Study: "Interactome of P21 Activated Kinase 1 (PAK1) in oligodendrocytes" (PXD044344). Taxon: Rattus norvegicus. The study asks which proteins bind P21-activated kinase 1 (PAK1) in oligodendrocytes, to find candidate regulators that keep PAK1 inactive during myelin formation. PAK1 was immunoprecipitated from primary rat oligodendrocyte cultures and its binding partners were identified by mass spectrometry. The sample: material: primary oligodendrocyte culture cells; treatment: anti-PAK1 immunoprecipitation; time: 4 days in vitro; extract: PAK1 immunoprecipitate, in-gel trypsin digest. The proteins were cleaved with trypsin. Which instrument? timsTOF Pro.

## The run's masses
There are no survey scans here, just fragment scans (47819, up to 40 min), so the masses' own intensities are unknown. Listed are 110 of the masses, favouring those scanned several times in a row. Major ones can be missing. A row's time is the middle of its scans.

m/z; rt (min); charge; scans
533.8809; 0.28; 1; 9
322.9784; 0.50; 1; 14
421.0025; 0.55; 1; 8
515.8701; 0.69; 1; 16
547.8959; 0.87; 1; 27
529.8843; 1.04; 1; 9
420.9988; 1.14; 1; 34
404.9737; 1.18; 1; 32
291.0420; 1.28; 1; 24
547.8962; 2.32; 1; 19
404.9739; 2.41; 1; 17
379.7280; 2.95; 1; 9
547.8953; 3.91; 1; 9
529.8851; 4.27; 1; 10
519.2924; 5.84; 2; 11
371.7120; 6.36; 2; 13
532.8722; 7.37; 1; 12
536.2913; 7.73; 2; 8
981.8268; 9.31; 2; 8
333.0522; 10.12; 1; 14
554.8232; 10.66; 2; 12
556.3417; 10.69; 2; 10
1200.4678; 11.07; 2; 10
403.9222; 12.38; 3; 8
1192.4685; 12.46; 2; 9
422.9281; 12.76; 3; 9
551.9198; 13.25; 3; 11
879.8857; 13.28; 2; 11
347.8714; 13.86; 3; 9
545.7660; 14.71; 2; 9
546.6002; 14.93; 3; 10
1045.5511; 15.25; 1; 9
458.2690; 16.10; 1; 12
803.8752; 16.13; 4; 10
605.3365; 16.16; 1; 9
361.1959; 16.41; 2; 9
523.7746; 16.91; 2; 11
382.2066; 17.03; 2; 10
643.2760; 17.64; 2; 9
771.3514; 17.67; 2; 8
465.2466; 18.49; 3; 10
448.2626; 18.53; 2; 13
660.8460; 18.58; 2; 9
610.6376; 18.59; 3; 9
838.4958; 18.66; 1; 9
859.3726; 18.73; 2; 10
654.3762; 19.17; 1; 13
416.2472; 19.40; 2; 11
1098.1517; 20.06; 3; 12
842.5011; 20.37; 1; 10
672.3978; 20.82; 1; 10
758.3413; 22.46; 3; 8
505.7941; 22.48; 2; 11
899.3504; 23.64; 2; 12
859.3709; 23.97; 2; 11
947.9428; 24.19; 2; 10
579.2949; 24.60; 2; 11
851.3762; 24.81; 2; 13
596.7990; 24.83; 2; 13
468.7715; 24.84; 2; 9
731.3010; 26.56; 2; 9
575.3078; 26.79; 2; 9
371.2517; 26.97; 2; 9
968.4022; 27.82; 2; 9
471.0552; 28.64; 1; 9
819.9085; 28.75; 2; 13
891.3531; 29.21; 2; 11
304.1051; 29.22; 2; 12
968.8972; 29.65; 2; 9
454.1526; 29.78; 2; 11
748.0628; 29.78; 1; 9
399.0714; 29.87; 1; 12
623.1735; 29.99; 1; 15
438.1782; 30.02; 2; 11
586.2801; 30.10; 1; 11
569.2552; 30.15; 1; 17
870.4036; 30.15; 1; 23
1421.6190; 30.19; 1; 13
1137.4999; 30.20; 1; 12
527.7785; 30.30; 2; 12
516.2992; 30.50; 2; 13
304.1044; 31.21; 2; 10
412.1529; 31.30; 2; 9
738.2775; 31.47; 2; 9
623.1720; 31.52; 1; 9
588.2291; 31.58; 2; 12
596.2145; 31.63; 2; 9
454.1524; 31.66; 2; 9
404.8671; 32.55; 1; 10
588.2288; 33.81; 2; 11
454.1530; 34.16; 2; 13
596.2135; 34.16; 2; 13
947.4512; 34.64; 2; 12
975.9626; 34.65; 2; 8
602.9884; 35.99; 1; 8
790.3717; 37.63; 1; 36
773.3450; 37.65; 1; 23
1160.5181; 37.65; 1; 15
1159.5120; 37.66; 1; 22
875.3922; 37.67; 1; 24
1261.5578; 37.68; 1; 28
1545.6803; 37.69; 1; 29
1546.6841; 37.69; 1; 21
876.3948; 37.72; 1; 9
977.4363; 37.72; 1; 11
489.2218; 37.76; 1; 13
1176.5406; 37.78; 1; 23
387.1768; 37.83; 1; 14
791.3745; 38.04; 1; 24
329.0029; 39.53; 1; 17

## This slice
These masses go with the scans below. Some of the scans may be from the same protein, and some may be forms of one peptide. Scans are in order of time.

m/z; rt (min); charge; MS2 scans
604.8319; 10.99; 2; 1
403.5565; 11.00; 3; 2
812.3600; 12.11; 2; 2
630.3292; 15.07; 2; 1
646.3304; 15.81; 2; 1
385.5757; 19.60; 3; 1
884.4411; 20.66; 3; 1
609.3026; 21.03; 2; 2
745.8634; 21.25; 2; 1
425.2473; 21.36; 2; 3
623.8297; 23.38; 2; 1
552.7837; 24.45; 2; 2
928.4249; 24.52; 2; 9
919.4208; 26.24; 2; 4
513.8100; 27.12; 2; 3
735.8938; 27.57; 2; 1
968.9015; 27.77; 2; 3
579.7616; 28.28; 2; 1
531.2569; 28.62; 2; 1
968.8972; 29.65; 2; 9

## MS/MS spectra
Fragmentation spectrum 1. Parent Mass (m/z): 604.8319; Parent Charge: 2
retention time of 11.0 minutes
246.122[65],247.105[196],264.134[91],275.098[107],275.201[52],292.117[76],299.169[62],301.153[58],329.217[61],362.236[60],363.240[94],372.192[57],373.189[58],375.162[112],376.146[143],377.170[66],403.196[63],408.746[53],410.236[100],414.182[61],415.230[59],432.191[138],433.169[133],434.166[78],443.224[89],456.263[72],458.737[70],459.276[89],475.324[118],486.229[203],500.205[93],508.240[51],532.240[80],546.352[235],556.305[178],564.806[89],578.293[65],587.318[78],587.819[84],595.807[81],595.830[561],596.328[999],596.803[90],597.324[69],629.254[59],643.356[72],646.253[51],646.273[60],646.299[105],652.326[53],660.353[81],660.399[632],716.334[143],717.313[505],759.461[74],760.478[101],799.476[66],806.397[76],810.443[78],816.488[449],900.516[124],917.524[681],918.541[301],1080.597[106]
Annotated peaks: y2 275.201, y3 362.236, y4 475.324, y5 546.352, y6 660.399, y7 759.461, y8 816.488, y8^2 408.746, y9 917.524, y9^2 459.276, y10 1080.597, y8-NH3 799.476, y9-NH3 900.516, b2-NH3 275.098, b3-H2O 375.162, b3-NH3 376.146, b4-H2O 432.191, b4-NH3 433.169, b5-NH3 532.240, b6-NH3 646.273, b7-H2O 716.334, b7-NH3 717.313, a2 264.134, p-H2O^2 595.830, p-NH3^2 596.328, int NAI 299.169, int ISK 329.217
Likeliest peptide: QYTGVNAISKK
Confidence: 99%

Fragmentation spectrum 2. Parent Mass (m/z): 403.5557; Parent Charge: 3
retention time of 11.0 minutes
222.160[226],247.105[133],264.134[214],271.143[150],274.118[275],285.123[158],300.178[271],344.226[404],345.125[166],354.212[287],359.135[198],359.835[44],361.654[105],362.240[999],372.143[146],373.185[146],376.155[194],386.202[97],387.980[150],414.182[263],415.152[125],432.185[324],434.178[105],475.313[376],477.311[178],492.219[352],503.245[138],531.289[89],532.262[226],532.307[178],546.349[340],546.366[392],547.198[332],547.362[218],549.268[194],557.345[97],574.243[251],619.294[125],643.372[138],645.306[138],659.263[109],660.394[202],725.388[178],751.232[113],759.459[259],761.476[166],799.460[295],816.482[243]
The same neutral mass as scan 1, at another charge and at about the same time. Shared peaks include that scan's y3, y4, y6, y7 and y8.
Annotated peaks: y3 362.240, y4 475.313, y5 546.366, y6 660.394, y7 759.459, y8 816.482, b5 549.268, y3-H2O 344.226, y6-NH3 643.372, y8-NH3 799.460, b2-H2O 274.118, b3-NH3 376.155, b4-H2O 432.185, b6-H2O 645.306, a2 264.134, int NAIS 386.202
Likeliest peptide: QYTGVNAISKK
Confidence: 99%

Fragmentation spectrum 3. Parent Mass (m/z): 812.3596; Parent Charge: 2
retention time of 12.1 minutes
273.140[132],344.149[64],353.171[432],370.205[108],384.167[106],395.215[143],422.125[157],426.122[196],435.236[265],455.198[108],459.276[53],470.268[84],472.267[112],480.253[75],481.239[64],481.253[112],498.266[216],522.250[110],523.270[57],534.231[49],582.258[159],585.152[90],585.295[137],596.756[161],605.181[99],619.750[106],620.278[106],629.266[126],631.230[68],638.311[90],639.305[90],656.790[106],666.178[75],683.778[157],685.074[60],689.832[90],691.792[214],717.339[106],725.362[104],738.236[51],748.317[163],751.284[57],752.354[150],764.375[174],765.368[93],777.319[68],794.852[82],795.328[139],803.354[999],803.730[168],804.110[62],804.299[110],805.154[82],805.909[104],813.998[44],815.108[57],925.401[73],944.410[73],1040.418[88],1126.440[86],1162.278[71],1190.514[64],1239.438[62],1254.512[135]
Annotated peaks: y3 435.236, y6 764.375, y9 1126.440, y10 1254.512, y11^2 691.792, y12^2 748.317, b3 370.205, b4 498.266, b5 585.295, y10-CH4SO 1190.514, b4-H2O 480.253, b4-NH3 481.239, a4 470.268, p-H2O^2 803.354
Likeliest peptide: QLQQSDC[Carbamidomethyl]QNSLM[Oxidation]R
Confidence: 99%

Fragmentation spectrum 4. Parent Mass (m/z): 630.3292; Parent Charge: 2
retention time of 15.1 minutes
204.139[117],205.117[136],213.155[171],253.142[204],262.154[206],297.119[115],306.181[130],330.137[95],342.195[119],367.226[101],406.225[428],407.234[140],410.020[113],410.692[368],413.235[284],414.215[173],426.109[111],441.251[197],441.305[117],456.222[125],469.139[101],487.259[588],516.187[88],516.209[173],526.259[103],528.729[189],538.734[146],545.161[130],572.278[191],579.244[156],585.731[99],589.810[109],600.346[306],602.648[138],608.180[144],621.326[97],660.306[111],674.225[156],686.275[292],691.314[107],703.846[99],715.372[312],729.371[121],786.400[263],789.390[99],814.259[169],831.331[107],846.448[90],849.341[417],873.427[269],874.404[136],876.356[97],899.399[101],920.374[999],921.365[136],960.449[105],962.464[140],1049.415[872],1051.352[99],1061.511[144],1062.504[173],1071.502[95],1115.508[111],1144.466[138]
Annotated peaks: y2 262.154, y4 487.259, y5 600.346, y6 715.372, y7 786.400, y8 873.427, y9 960.449, y10 1061.511, b7 660.306, y11-NH3^2 572.278, p-H2O^2 621.326
Likeliest peptide: VVTSSADIPQSR
Confidence: 99%

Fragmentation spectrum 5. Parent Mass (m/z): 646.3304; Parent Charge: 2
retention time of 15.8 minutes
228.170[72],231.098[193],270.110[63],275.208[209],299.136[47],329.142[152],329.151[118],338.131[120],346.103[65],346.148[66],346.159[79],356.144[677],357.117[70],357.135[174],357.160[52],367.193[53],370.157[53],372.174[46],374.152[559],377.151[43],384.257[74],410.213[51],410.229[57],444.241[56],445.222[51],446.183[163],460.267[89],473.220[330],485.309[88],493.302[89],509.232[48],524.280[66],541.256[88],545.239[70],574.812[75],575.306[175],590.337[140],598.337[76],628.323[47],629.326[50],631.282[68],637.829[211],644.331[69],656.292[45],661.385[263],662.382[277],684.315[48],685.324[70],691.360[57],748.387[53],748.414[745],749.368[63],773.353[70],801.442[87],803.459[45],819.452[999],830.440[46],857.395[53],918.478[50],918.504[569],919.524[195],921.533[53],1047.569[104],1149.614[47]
Annotated peaks: y2 275.208, y5 590.337, y6 661.385, y7 748.414, y8 819.452, y8^2 410.229, y9 918.504, y10 1047.569, y10^2 524.280, y11^2 574.812, b3 374.152, b4 473.220, b6 631.282, y4-H2O 485.309, y8-H2O 801.442, b3-H2O 356.144, b7-H2O 684.315, a3 346.159, p-NH3^2 637.829, int VK 228.170, int TE 231.098, int SEVK 444.241
Likeliest peptide: [Acetyl]-TTEVASASEVKK
Confidence: 99%

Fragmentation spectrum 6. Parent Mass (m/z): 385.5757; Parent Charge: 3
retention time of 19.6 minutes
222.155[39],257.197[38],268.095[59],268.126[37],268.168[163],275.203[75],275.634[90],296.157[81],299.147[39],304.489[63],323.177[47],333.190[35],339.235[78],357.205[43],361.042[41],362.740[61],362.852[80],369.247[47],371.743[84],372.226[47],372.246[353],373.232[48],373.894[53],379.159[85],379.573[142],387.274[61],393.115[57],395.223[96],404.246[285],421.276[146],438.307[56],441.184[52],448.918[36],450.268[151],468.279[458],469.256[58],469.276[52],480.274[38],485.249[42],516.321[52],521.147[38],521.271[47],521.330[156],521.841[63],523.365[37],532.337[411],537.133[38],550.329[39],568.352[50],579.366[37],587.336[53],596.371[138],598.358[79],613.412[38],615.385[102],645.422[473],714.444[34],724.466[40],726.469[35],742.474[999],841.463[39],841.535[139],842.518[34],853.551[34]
Annotated peaks: y2 275.203, y3 404.246, y4 532.337, y5 645.422, y6 742.474, y6^2 371.743, y7 841.535, y7^2 421.276, y9^2 521.330, y2-H2O 257.197, y6-H2O 724.466, y6-H2O^2 362.740, b3-H2O 296.157, b4-H2O 395.223, p-H2O^3 379.573, int PLK 339.235, int PLKE 468.279, int PLKEK 596.371
Likeliest peptide: [Acetyl]-ASIVPLKEKK
Confidence: 99%

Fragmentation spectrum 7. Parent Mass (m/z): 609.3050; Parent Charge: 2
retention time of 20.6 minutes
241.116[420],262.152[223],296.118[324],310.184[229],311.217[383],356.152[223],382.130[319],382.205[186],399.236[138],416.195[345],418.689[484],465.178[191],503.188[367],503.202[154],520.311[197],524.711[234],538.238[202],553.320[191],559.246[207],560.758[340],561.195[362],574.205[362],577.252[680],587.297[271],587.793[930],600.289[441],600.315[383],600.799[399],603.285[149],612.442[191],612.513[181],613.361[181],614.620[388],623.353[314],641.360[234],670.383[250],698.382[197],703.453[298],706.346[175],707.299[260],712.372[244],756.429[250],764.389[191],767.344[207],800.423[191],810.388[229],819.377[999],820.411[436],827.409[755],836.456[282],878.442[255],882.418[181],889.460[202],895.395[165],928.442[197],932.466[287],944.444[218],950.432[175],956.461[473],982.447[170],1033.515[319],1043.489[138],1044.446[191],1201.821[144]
Annotated peaks: y2 262.152, y5 577.252, y7 819.377, y8 932.466, b3 399.236, b5 641.360, b6 698.382, b8 956.461, b9 1043.489, y4-NH3 503.202, y5-H2O 559.246, b3-NH3 382.205, b5-H2O 623.353, b7-NH3 810.388, a5 613.361, a6 670.383, p-H2O^2 600.315, p-NH3^2 600.799
Likeliest peptide: RELLEGEESR
Confidence: 99%

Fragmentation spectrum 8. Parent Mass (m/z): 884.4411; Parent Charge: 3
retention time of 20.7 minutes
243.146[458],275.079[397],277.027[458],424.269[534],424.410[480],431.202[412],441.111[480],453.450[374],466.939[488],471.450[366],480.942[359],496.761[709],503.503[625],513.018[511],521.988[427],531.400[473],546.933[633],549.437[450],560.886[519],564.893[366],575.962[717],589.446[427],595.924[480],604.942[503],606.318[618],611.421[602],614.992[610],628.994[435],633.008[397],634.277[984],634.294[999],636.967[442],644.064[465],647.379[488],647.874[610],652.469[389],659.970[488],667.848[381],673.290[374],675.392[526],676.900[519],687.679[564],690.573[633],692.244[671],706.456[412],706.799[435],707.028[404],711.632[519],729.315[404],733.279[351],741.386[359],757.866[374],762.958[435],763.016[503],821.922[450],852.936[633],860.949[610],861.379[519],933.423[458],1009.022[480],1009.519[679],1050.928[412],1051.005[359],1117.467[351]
Annotated peaks: -
Likeliest peptide: none found

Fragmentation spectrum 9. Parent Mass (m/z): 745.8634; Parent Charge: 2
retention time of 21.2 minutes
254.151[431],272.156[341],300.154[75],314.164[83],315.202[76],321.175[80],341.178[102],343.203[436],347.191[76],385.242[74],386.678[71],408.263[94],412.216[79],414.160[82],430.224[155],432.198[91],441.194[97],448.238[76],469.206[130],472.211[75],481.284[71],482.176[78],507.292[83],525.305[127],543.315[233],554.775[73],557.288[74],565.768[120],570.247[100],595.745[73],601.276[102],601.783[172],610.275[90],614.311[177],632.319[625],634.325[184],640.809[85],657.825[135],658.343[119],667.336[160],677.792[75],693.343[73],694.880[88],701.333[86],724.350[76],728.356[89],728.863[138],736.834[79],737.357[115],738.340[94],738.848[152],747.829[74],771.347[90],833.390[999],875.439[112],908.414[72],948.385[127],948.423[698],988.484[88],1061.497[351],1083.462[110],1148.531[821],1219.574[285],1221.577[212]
Annotated peaks: y3 347.191, y4 448.238, y6 632.319, y8 833.390, y9 948.423, y10 1061.497, y11 1148.531, y12 1219.574, b3 272.156, b4 343.203, b5 430.224, b6 543.315, b7 658.343, y6-H2O 614.311, y7-H2O 728.356, y11-H2O^2 565.768, y12-NH3^2 601.783, y13-H2O^2 657.825, y14-H2O^2 701.333, b3-H2O 254.151, b5-H2O 412.216, b6-H2O 525.305, a4 315.202, p-NH3^2 737.357, int LASL 385.242, int DSNP 414.160
Likeliest peptide: ASLASLDSNPSTAEK
Confidence: 99%

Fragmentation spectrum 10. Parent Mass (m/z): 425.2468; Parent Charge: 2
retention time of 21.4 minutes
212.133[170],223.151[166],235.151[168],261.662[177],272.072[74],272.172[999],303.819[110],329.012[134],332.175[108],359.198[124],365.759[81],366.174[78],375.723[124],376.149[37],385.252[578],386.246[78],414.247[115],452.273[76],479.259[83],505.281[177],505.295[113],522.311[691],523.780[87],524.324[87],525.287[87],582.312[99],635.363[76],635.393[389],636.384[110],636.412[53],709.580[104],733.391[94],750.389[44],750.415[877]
Annotated peaks: y2 272.172, y3 385.252, y4 522.311, y4^2 261.662, y6 750.415, y6^2 375.723, y4-NH3 505.281, y6-NH3 733.391, int EVH 366.174, int EVHL 479.259
Likeliest peptide: VEVHLPR
Confidence: 80%

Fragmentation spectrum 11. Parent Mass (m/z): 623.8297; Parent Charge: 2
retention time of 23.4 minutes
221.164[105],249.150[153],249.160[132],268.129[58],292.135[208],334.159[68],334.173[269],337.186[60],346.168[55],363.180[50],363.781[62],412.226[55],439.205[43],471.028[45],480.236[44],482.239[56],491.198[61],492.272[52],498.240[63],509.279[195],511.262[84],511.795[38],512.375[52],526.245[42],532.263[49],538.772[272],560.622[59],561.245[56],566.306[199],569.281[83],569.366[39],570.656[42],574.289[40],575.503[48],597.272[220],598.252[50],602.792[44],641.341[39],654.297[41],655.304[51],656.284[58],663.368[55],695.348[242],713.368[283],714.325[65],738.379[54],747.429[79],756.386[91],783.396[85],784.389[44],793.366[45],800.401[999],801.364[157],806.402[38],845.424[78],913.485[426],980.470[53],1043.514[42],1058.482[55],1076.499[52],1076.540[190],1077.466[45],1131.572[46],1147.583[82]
Annotated peaks: y4 412.226, y5 509.279, y6 566.306, y7 713.368, y8 800.401, y9 913.485, y10 1076.540, y10^2 538.772, y11 1147.583, y11^2 574.289, b3 334.173, b7 738.379, b10 1043.514, int FGPH 439.205
Likeliest peptide: VAYISFGPHAGK
Confidence: 99%

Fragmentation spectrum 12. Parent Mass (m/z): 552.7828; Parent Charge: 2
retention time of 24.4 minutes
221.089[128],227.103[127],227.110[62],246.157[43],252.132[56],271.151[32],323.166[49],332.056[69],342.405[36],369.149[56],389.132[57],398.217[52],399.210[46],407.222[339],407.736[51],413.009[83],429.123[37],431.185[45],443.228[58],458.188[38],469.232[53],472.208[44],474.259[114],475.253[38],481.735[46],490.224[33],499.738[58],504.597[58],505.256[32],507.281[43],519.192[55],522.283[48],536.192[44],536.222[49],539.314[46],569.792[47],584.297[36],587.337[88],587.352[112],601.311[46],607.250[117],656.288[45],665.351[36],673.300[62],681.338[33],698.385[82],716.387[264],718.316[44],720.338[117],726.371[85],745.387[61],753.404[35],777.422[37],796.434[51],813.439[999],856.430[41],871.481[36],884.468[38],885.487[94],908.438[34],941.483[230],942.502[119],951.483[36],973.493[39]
Annotated peaks: y2 246.157, y4 474.259, y5 587.352, y6 716.387, y7 813.439, y7^2 407.222, y8 884.468, y9 941.483, b2 221.089, y6-H2O 698.385, y7-H2O^2 398.217
Likeliest peptide: YGAPELEVAR
Confidence: 99%

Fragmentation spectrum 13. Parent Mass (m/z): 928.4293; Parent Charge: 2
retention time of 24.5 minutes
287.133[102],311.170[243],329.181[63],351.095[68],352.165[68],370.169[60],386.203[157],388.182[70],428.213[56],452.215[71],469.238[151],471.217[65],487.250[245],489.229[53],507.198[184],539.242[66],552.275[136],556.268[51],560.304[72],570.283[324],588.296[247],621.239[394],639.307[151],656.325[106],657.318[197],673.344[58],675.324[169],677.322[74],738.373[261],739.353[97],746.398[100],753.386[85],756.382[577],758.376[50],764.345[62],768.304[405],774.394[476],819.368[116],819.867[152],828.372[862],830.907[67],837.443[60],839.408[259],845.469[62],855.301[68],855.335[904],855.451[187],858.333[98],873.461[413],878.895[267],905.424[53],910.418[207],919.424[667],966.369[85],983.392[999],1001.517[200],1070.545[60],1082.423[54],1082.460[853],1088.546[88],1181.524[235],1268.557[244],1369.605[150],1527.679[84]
Annotated peaks: y3 351.095, y4 507.198, y5 621.239, y6 768.304, y7 855.335, y8 983.392, y9 1082.460, y10 1181.524, y11 1268.557, y12 1369.605, y14 1527.679, y14^2 764.345, y15^2 828.372, y16^2 878.895, b3 329.181, b4 386.203, b5 487.250, b6 588.296, b7 675.324, b8 774.394, b9 873.461, b10 1001.517, b11 1088.546, b14^2 753.386, b16^2 839.408, y8-NH3 966.369, y15-H2O^2 819.368, y15-NH3^2 819.867, b3-H2O 311.170, b5-H2O 469.238, b6-H2O 570.283, b7-H2O 657.318, b8-H2O 756.382, b9-H2O 855.451, b11-H2O 1070.545, a6 560.304, a8 746.398, a9 845.469, p-H2O^2 919.424, int TQG 287.133, int TQGT 388.182
Likeliest peptide: VTQGTTSVVQSFNRGDC[Carbamidomethyl]
Confidence: 99%

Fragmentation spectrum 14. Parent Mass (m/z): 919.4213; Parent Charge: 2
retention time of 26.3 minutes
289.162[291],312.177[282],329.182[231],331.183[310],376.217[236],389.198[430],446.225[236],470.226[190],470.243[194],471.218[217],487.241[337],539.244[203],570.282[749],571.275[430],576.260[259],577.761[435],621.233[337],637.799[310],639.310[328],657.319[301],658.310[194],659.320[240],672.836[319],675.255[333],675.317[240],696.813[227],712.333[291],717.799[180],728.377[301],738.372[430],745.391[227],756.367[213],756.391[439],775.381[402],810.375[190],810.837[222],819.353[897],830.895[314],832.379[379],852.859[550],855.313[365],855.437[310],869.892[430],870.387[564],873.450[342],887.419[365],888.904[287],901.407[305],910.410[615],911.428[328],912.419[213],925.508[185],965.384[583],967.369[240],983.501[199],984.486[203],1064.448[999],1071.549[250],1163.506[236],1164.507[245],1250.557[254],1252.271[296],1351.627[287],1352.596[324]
Against scan 13, the neutral mass is about 18.02 Da lighter. Recurring here: that scan's b3, b5, b7, b9 and y5. Shifted by that mass, divided by the ion's charge: that scan's y8 to 965.384, y9 to 1064.448, y10 to 1163.506, y11 to 1250.557, y15^2 to 819.353.
Annotated peaks: y5 621.233, y8 965.384, y9 1064.448, y10 1163.506, y11 1250.557, y12 1351.627, y15^2 819.353, y16^2 869.892, b3 329.182, b5 487.241, b7 675.317, b9 873.450, y15-H2O^2 810.375, y15-NH3^2 810.837, b5-NH3 470.226, b6-H2O 570.282, b6-NH3 571.275, b7-H2O 657.319, b7-NH3 658.310, b8-H2O 756.391, b9-H2O 855.437, b10-H2O 983.501, b10-NH3 984.486, p-H2O^2 910.410, int TTSV 389.198, y16^2 isotope 870.387, y10 isotope 1164.507
Likeliest peptide: VTQGTTSVVQS[Dehydrated]FNRGDC[Carbamidomethyl]
Confidence: 70%
Competing matches: VTQGTTSVVQSFNRGD[Dehydrated]C[Carbamidomethyl] (confidence 15%)
The doubt is over which residue is modified.

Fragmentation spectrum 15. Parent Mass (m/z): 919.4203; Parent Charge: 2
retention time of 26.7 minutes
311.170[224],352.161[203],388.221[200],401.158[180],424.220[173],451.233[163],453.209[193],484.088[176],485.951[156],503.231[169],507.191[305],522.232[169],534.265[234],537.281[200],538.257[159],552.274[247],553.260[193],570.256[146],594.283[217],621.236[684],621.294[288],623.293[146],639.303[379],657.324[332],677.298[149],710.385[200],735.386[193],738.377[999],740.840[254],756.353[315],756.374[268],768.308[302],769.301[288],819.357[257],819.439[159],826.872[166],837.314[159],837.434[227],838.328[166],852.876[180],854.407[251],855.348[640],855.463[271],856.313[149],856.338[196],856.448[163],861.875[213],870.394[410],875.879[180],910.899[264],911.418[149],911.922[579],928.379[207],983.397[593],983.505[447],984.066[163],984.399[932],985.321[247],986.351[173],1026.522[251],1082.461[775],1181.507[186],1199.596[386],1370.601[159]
Annotated peaks: y4 507.191, y5 621.236, y6 768.308, y7 855.348, y8 983.397, y9 1082.461, y10 1181.507, y15^2 819.357, b7 657.324, b8 756.374, b9 855.463, b10 983.505, y7-H2O 837.314, y7-NH3 838.328, b3-H2O 311.170, b5-H2O 451.233, b6-H2O 552.274, b6-NH3 553.260, b7-H2O 639.303, b8-H2O 738.377, b9-H2O 837.434, b12-H2O 1199.596, b14-H2O^2 735.386, p-NH3^2 910.899
Likeliest peptide: VTQGT[Dehydrated]TSVVQSFNRGDC[Carbamidomethyl]
Confidence: 45%
Competing matches: VTQGTT[Dehydrated]SVVQSFNRGDC[Carbamidomethyl] (confidence 20%); VT[Dehydrated]QGTTSVVQSFNRGDC[Carbamidomethyl] (confidence 20%)
The doubt is over which residue is modified.

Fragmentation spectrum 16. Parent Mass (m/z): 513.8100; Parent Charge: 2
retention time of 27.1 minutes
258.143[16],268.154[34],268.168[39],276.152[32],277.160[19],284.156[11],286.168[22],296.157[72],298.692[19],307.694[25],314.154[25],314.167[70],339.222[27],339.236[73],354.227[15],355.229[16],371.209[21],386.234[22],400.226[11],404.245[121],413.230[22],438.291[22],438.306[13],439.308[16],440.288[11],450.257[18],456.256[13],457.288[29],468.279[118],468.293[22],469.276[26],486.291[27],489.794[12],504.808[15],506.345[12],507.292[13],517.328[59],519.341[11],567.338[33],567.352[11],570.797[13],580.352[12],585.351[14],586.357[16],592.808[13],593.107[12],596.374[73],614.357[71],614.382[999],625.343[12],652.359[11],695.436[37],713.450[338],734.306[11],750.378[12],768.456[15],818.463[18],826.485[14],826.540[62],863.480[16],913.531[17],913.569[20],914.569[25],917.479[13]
Relative to scan 6, this peptide measures about 128.10 Da lighter. Moved by the same mass, divided by the ion's charge: scan 6's y3 to 276.152 (y2 here), y4 to 404.245 (y3 here), y5 to 517.328 (y4 here), y6 to 614.382 (y5 here), y6^2 to 307.694 (y5^2 here).
Annotated peaks: y2 276.152, y3 404.245, y4 517.328, y5 614.382, y5^2 307.694, y6 713.450, y7 826.540, y8 913.569, y8^2 457.288, b3 314.167, b4 413.230, y2-H2O 258.143, y3-H2O 386.234, y5-H2O 596.374, y5-H2O^2 298.692, y6-H2O 695.436, b3-H2O 296.157, b8-NH3 863.480, a3 286.168, p-H2O^2 504.808, int PLK 339.236, int VPLK 438.306, int PLKE 468.279
Likeliest peptide: [Acetyl]-ASIVPLKEK
Confidence: 99%

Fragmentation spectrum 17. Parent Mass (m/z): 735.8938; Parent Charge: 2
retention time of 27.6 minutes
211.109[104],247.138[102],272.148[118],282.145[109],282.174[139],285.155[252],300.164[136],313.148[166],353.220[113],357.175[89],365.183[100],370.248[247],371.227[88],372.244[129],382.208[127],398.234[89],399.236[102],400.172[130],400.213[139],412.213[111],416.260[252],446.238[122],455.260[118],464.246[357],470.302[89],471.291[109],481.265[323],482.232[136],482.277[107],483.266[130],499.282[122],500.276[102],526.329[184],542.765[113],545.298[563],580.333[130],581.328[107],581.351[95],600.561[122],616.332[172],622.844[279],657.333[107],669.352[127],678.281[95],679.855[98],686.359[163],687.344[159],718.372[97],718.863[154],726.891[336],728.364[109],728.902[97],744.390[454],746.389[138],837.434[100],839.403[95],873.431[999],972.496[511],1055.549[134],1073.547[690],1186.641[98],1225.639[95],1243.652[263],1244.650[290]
Annotated peaks: y4 416.260, y5 545.298, y6 616.332, y7 744.390, y8 873.431, y9 972.496, y10 1073.547, y11 1186.641, y12 1243.652, y13^2 686.359, b3 285.155, b4 398.234, b5 499.282, b10 1055.549, b12 1225.639, y4-NH3 399.236, b2-NH3 211.109, b5-H2O 481.265, b6-H2O 580.333, b6-NH3 581.328, b8-H2O 837.434, a5 471.291, p-H2O^2 726.891, int VEQ 357.175, int GLTV 371.227, int QGLT 400.213, y12 isotope 1244.650
Likeliest peptide: VQGLTVEQAEAVAR
Confidence: 99%

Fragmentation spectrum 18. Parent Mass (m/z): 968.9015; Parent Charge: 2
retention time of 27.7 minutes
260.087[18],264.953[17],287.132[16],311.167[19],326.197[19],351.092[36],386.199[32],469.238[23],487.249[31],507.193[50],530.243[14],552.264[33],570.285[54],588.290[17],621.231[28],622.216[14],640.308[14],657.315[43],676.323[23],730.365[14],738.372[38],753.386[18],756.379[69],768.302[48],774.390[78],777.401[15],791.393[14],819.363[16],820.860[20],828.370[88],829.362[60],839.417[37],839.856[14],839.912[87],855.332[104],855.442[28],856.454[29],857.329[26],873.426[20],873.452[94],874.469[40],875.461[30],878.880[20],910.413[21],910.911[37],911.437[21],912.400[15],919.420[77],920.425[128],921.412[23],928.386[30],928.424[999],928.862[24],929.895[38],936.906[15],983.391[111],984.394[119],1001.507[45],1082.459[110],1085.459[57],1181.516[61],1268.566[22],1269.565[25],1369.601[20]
Annotated peaks: y3 351.092, y4 507.193, y5 621.231, y6 768.302, y7 855.332, y8 983.391, y9 1082.459, y10 1181.516, y11 1268.566, y12 1369.601, b4 386.199, y15-H3PO4^2 819.363, b3-H2O 311.167, b5-H3PO4 469.238, b6-H3PO4 570.285, b7-H3PO4 657.315, b8-H3PO4 756.379, b9-H3PO4 855.442, p-H3PO4^2 919.420, int TQG 287.132, y8 isotope 984.394, y11 isotope 1269.565
Likeliest peptide: VTQGT[Phospho]TSVVQSFNRGDC[Carbamidomethyl] at M+1
Confidence: 60%
Competing matches: VTQGTT[Phospho]SVVQSFNRGDC[Carbamidomethyl] at M+1 (confidence 20%); VTQGTTS[Phospho]VVQSFNRGDC[Carbamidomethyl] at M+1 (confidence 10%)
The doubt is over which residue is modified.

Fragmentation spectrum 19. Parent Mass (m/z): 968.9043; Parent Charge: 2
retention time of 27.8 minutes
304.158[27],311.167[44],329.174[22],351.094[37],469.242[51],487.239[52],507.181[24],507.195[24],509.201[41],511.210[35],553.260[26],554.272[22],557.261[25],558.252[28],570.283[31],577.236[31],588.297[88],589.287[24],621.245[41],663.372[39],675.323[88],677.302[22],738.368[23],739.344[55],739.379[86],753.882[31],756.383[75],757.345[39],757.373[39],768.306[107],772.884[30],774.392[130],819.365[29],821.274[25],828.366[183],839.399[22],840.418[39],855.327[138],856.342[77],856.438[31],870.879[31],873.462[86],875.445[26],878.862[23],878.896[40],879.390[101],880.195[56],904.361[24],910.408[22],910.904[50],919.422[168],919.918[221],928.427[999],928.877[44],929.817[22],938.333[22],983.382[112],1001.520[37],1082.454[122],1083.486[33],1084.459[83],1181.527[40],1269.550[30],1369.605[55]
Annotated peaks: y3 351.094, y4 507.195, y5 621.245, y6 768.306, y7 855.327, y8 983.382, y9 1082.454, y10 1181.527, y12 1369.605, b3 329.174, b16^2 879.390, y15-H3PO4^2 819.365, b3-H2O 311.167, b5-H3PO4 469.242, b6-H3PO4 570.283, b8-H3PO4 756.383, b15-H3PO4^2 772.884, b16-NH3^2 870.879, p-H3PO4^2 919.422, p-H3PO4^2 isotope 919.918
Likeliest peptide: VTQGT[Phospho]TSVVQSFNRGDC[Carbamidomethyl] at M+1
Confidence: 65%
Competing matches: VTQGTTS[Phospho]VVQSFNRGDC[Carbamidomethyl] at M+1 (confidence 15%); VT[Phospho]QGTTSVVQSFNRGDC[Carbamidomethyl] at M+1 (confidence 5%); VTQGTT[Phospho]SVVQSFNRGDC[Carbamidomethyl] at M+1 (confidence 5%)
The doubt is over which residue is modified.

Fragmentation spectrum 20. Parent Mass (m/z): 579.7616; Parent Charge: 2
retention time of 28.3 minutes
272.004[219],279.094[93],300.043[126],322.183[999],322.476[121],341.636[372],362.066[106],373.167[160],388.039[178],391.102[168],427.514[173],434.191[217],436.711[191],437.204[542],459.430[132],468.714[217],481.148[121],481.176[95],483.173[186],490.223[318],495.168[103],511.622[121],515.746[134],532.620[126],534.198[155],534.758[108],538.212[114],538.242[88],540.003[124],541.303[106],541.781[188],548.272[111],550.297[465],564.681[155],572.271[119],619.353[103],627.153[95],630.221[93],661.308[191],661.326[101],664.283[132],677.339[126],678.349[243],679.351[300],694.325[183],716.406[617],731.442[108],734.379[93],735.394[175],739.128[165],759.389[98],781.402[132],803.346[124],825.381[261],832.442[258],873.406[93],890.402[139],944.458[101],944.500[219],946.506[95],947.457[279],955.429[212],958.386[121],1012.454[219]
Annotated peaks: y2 322.183, y3 437.204, y4 550.297, y5 678.349, y6 825.381, b4 481.176, y5-NH3 661.326, y7-H2O^2 468.714
Likeliest peptide: FGEM[Oxidation]QLDFR
Confidence: 99%

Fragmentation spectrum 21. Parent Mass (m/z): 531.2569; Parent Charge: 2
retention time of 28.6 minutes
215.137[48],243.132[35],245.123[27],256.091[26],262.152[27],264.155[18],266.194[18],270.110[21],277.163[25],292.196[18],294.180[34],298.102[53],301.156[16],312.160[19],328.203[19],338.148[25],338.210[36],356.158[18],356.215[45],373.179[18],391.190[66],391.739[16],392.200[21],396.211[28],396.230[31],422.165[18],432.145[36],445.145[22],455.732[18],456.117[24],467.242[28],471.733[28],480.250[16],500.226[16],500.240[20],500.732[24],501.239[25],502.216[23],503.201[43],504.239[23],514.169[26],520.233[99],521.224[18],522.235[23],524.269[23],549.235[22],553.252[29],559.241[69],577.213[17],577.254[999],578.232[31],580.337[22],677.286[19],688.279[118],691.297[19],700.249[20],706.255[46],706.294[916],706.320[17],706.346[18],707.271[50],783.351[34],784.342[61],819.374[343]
Relative to scan 7, the neutral mass is about 156.10 Da lighter. Shared peaks include scan 7's y2, y5 and y7. Shifted by that mass: scan 7's b3 to 243.132 (b2 here).
Annotated peaks: y2 262.152, y3 391.190, y4 520.233, y5 577.254, y6 706.294, y7 819.374, b2 243.132, b3 356.215, y2-NH3 245.123, y3-H2O 373.179, y4-H2O 502.216, y4-NH3 503.201, y5-H2O 559.241, y6-H2O 688.279, b4-H2O 467.242, b5-H2O 524.269, a2 215.137
Likeliest peptide: ELLEGEESR
Confidence: 99%

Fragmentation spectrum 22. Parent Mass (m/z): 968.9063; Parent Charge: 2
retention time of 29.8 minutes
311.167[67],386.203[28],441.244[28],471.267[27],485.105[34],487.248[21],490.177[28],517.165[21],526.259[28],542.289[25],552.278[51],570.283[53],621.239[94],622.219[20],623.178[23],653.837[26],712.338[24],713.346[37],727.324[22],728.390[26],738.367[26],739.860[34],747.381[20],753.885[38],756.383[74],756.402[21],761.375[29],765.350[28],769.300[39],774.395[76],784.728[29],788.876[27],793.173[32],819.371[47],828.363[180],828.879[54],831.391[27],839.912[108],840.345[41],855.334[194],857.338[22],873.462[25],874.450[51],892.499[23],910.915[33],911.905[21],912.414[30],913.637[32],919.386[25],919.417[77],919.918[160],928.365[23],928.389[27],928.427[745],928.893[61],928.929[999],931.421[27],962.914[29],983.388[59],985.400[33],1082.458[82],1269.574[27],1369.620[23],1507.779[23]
Annotated peaks: y5 621.239, y7 855.334, y8 983.388, y9 1082.458, b4 386.203, b5 487.248, y4-NH3 490.177, y15-H3PO4^2 819.371, b3-H2O 311.167, b6-H3PO4 570.283, b8-H3PO4 756.383, p-H3PO4^2 919.417, p-H3PO4^2 isotope 919.918
Likeliest peptide: VTQGTT[Phospho]SVVQSFNRGDC[Carbamidomethyl] at M+1
Confidence: 55%
Competing matches: VTQGTTS[Phospho]VVQSFNRGDC[Carbamidomethyl] at M+1 (confidence 25%); VTQGT[Phospho]TSVVQSFNRGDC[Carbamidomethyl] at M+1 (confidence 10%)
The doubt is over which residue is modified.

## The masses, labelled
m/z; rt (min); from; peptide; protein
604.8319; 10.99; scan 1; QYTGVNAISKK; Actr3
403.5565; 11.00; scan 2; QYTGVNAISKK; Actr3
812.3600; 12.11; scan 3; QLQQSDC[Carbamidomethyl]QNSLM[Oxidation]R; Dock10
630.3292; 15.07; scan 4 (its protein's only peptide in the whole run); VVTSSADIPQSR; Prr11 (rests on one peptide)
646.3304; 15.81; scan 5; [Acetyl]-TTEVASASEVKK; Epb41l2
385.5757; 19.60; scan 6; [Acetyl]-ASIVPLKEKK; Atp5mf
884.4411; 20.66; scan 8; unknown; -
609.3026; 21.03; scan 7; RELLEGEESR; Krt77 (or a close relative), a contaminant
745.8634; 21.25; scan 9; ASLASLDSNPSTAEK; Dock10
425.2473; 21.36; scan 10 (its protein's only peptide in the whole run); VEVHLPR (uncertain); Phka1, if the peptide is right (rests on one peptide)
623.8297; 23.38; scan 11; VAYISFGPHAGK; Rpl14
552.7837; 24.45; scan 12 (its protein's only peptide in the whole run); YGAPELEVAR; Serinc5 (rests on one peptide)
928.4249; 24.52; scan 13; VTQGTTSVVQSFNRGDC[Carbamidomethyl]; -
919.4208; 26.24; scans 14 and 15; VTQGTTSVVQS[Dehydrated]FNRGDC[Carbamidomethyl] (site uncertain); -
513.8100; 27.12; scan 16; [Acetyl]-ASIVPLKEK; Atp5mf
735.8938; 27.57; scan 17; VQGLTVEQAEAVAR; Dync1h1
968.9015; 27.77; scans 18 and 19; VTQGT[Phospho]TSVVQSFNRGDC[Carbamidomethyl] at M+1 (site uncertain); -
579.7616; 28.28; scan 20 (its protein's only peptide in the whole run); FGEM[Oxidation]QLDFR; Stt3b (rests on one peptide)
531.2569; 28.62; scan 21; ELLEGEESR; Krt77 (or a close relative), a contaminant
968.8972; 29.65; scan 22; VTQGTT[Phospho]SVVQSFNRGDC[Carbamidomethyl] at M+1 (site uncertain); -

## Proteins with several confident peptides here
- Scans 3 and 9: 2 peptides of Dedicator of cytokinesis 10 (Dock10, A0ABK0KZN9). These scans cover residues 1301-1315 and 1517-1529 of its 2209 residues.
- Scans 6 and 16: 2 peptides of ATP synthase F(0) complex subunit f, mitochondrial (Atp5mf, D3ZAF6). These scans cover residues 2-11 of its 88 residues.
- Scans 7 and 21: 2 peptides of Keratin, type II cytoskeletal 1b (Krt77, Q6IG01), a common contaminant. These scans cover residues 470-479 of its 519 residues.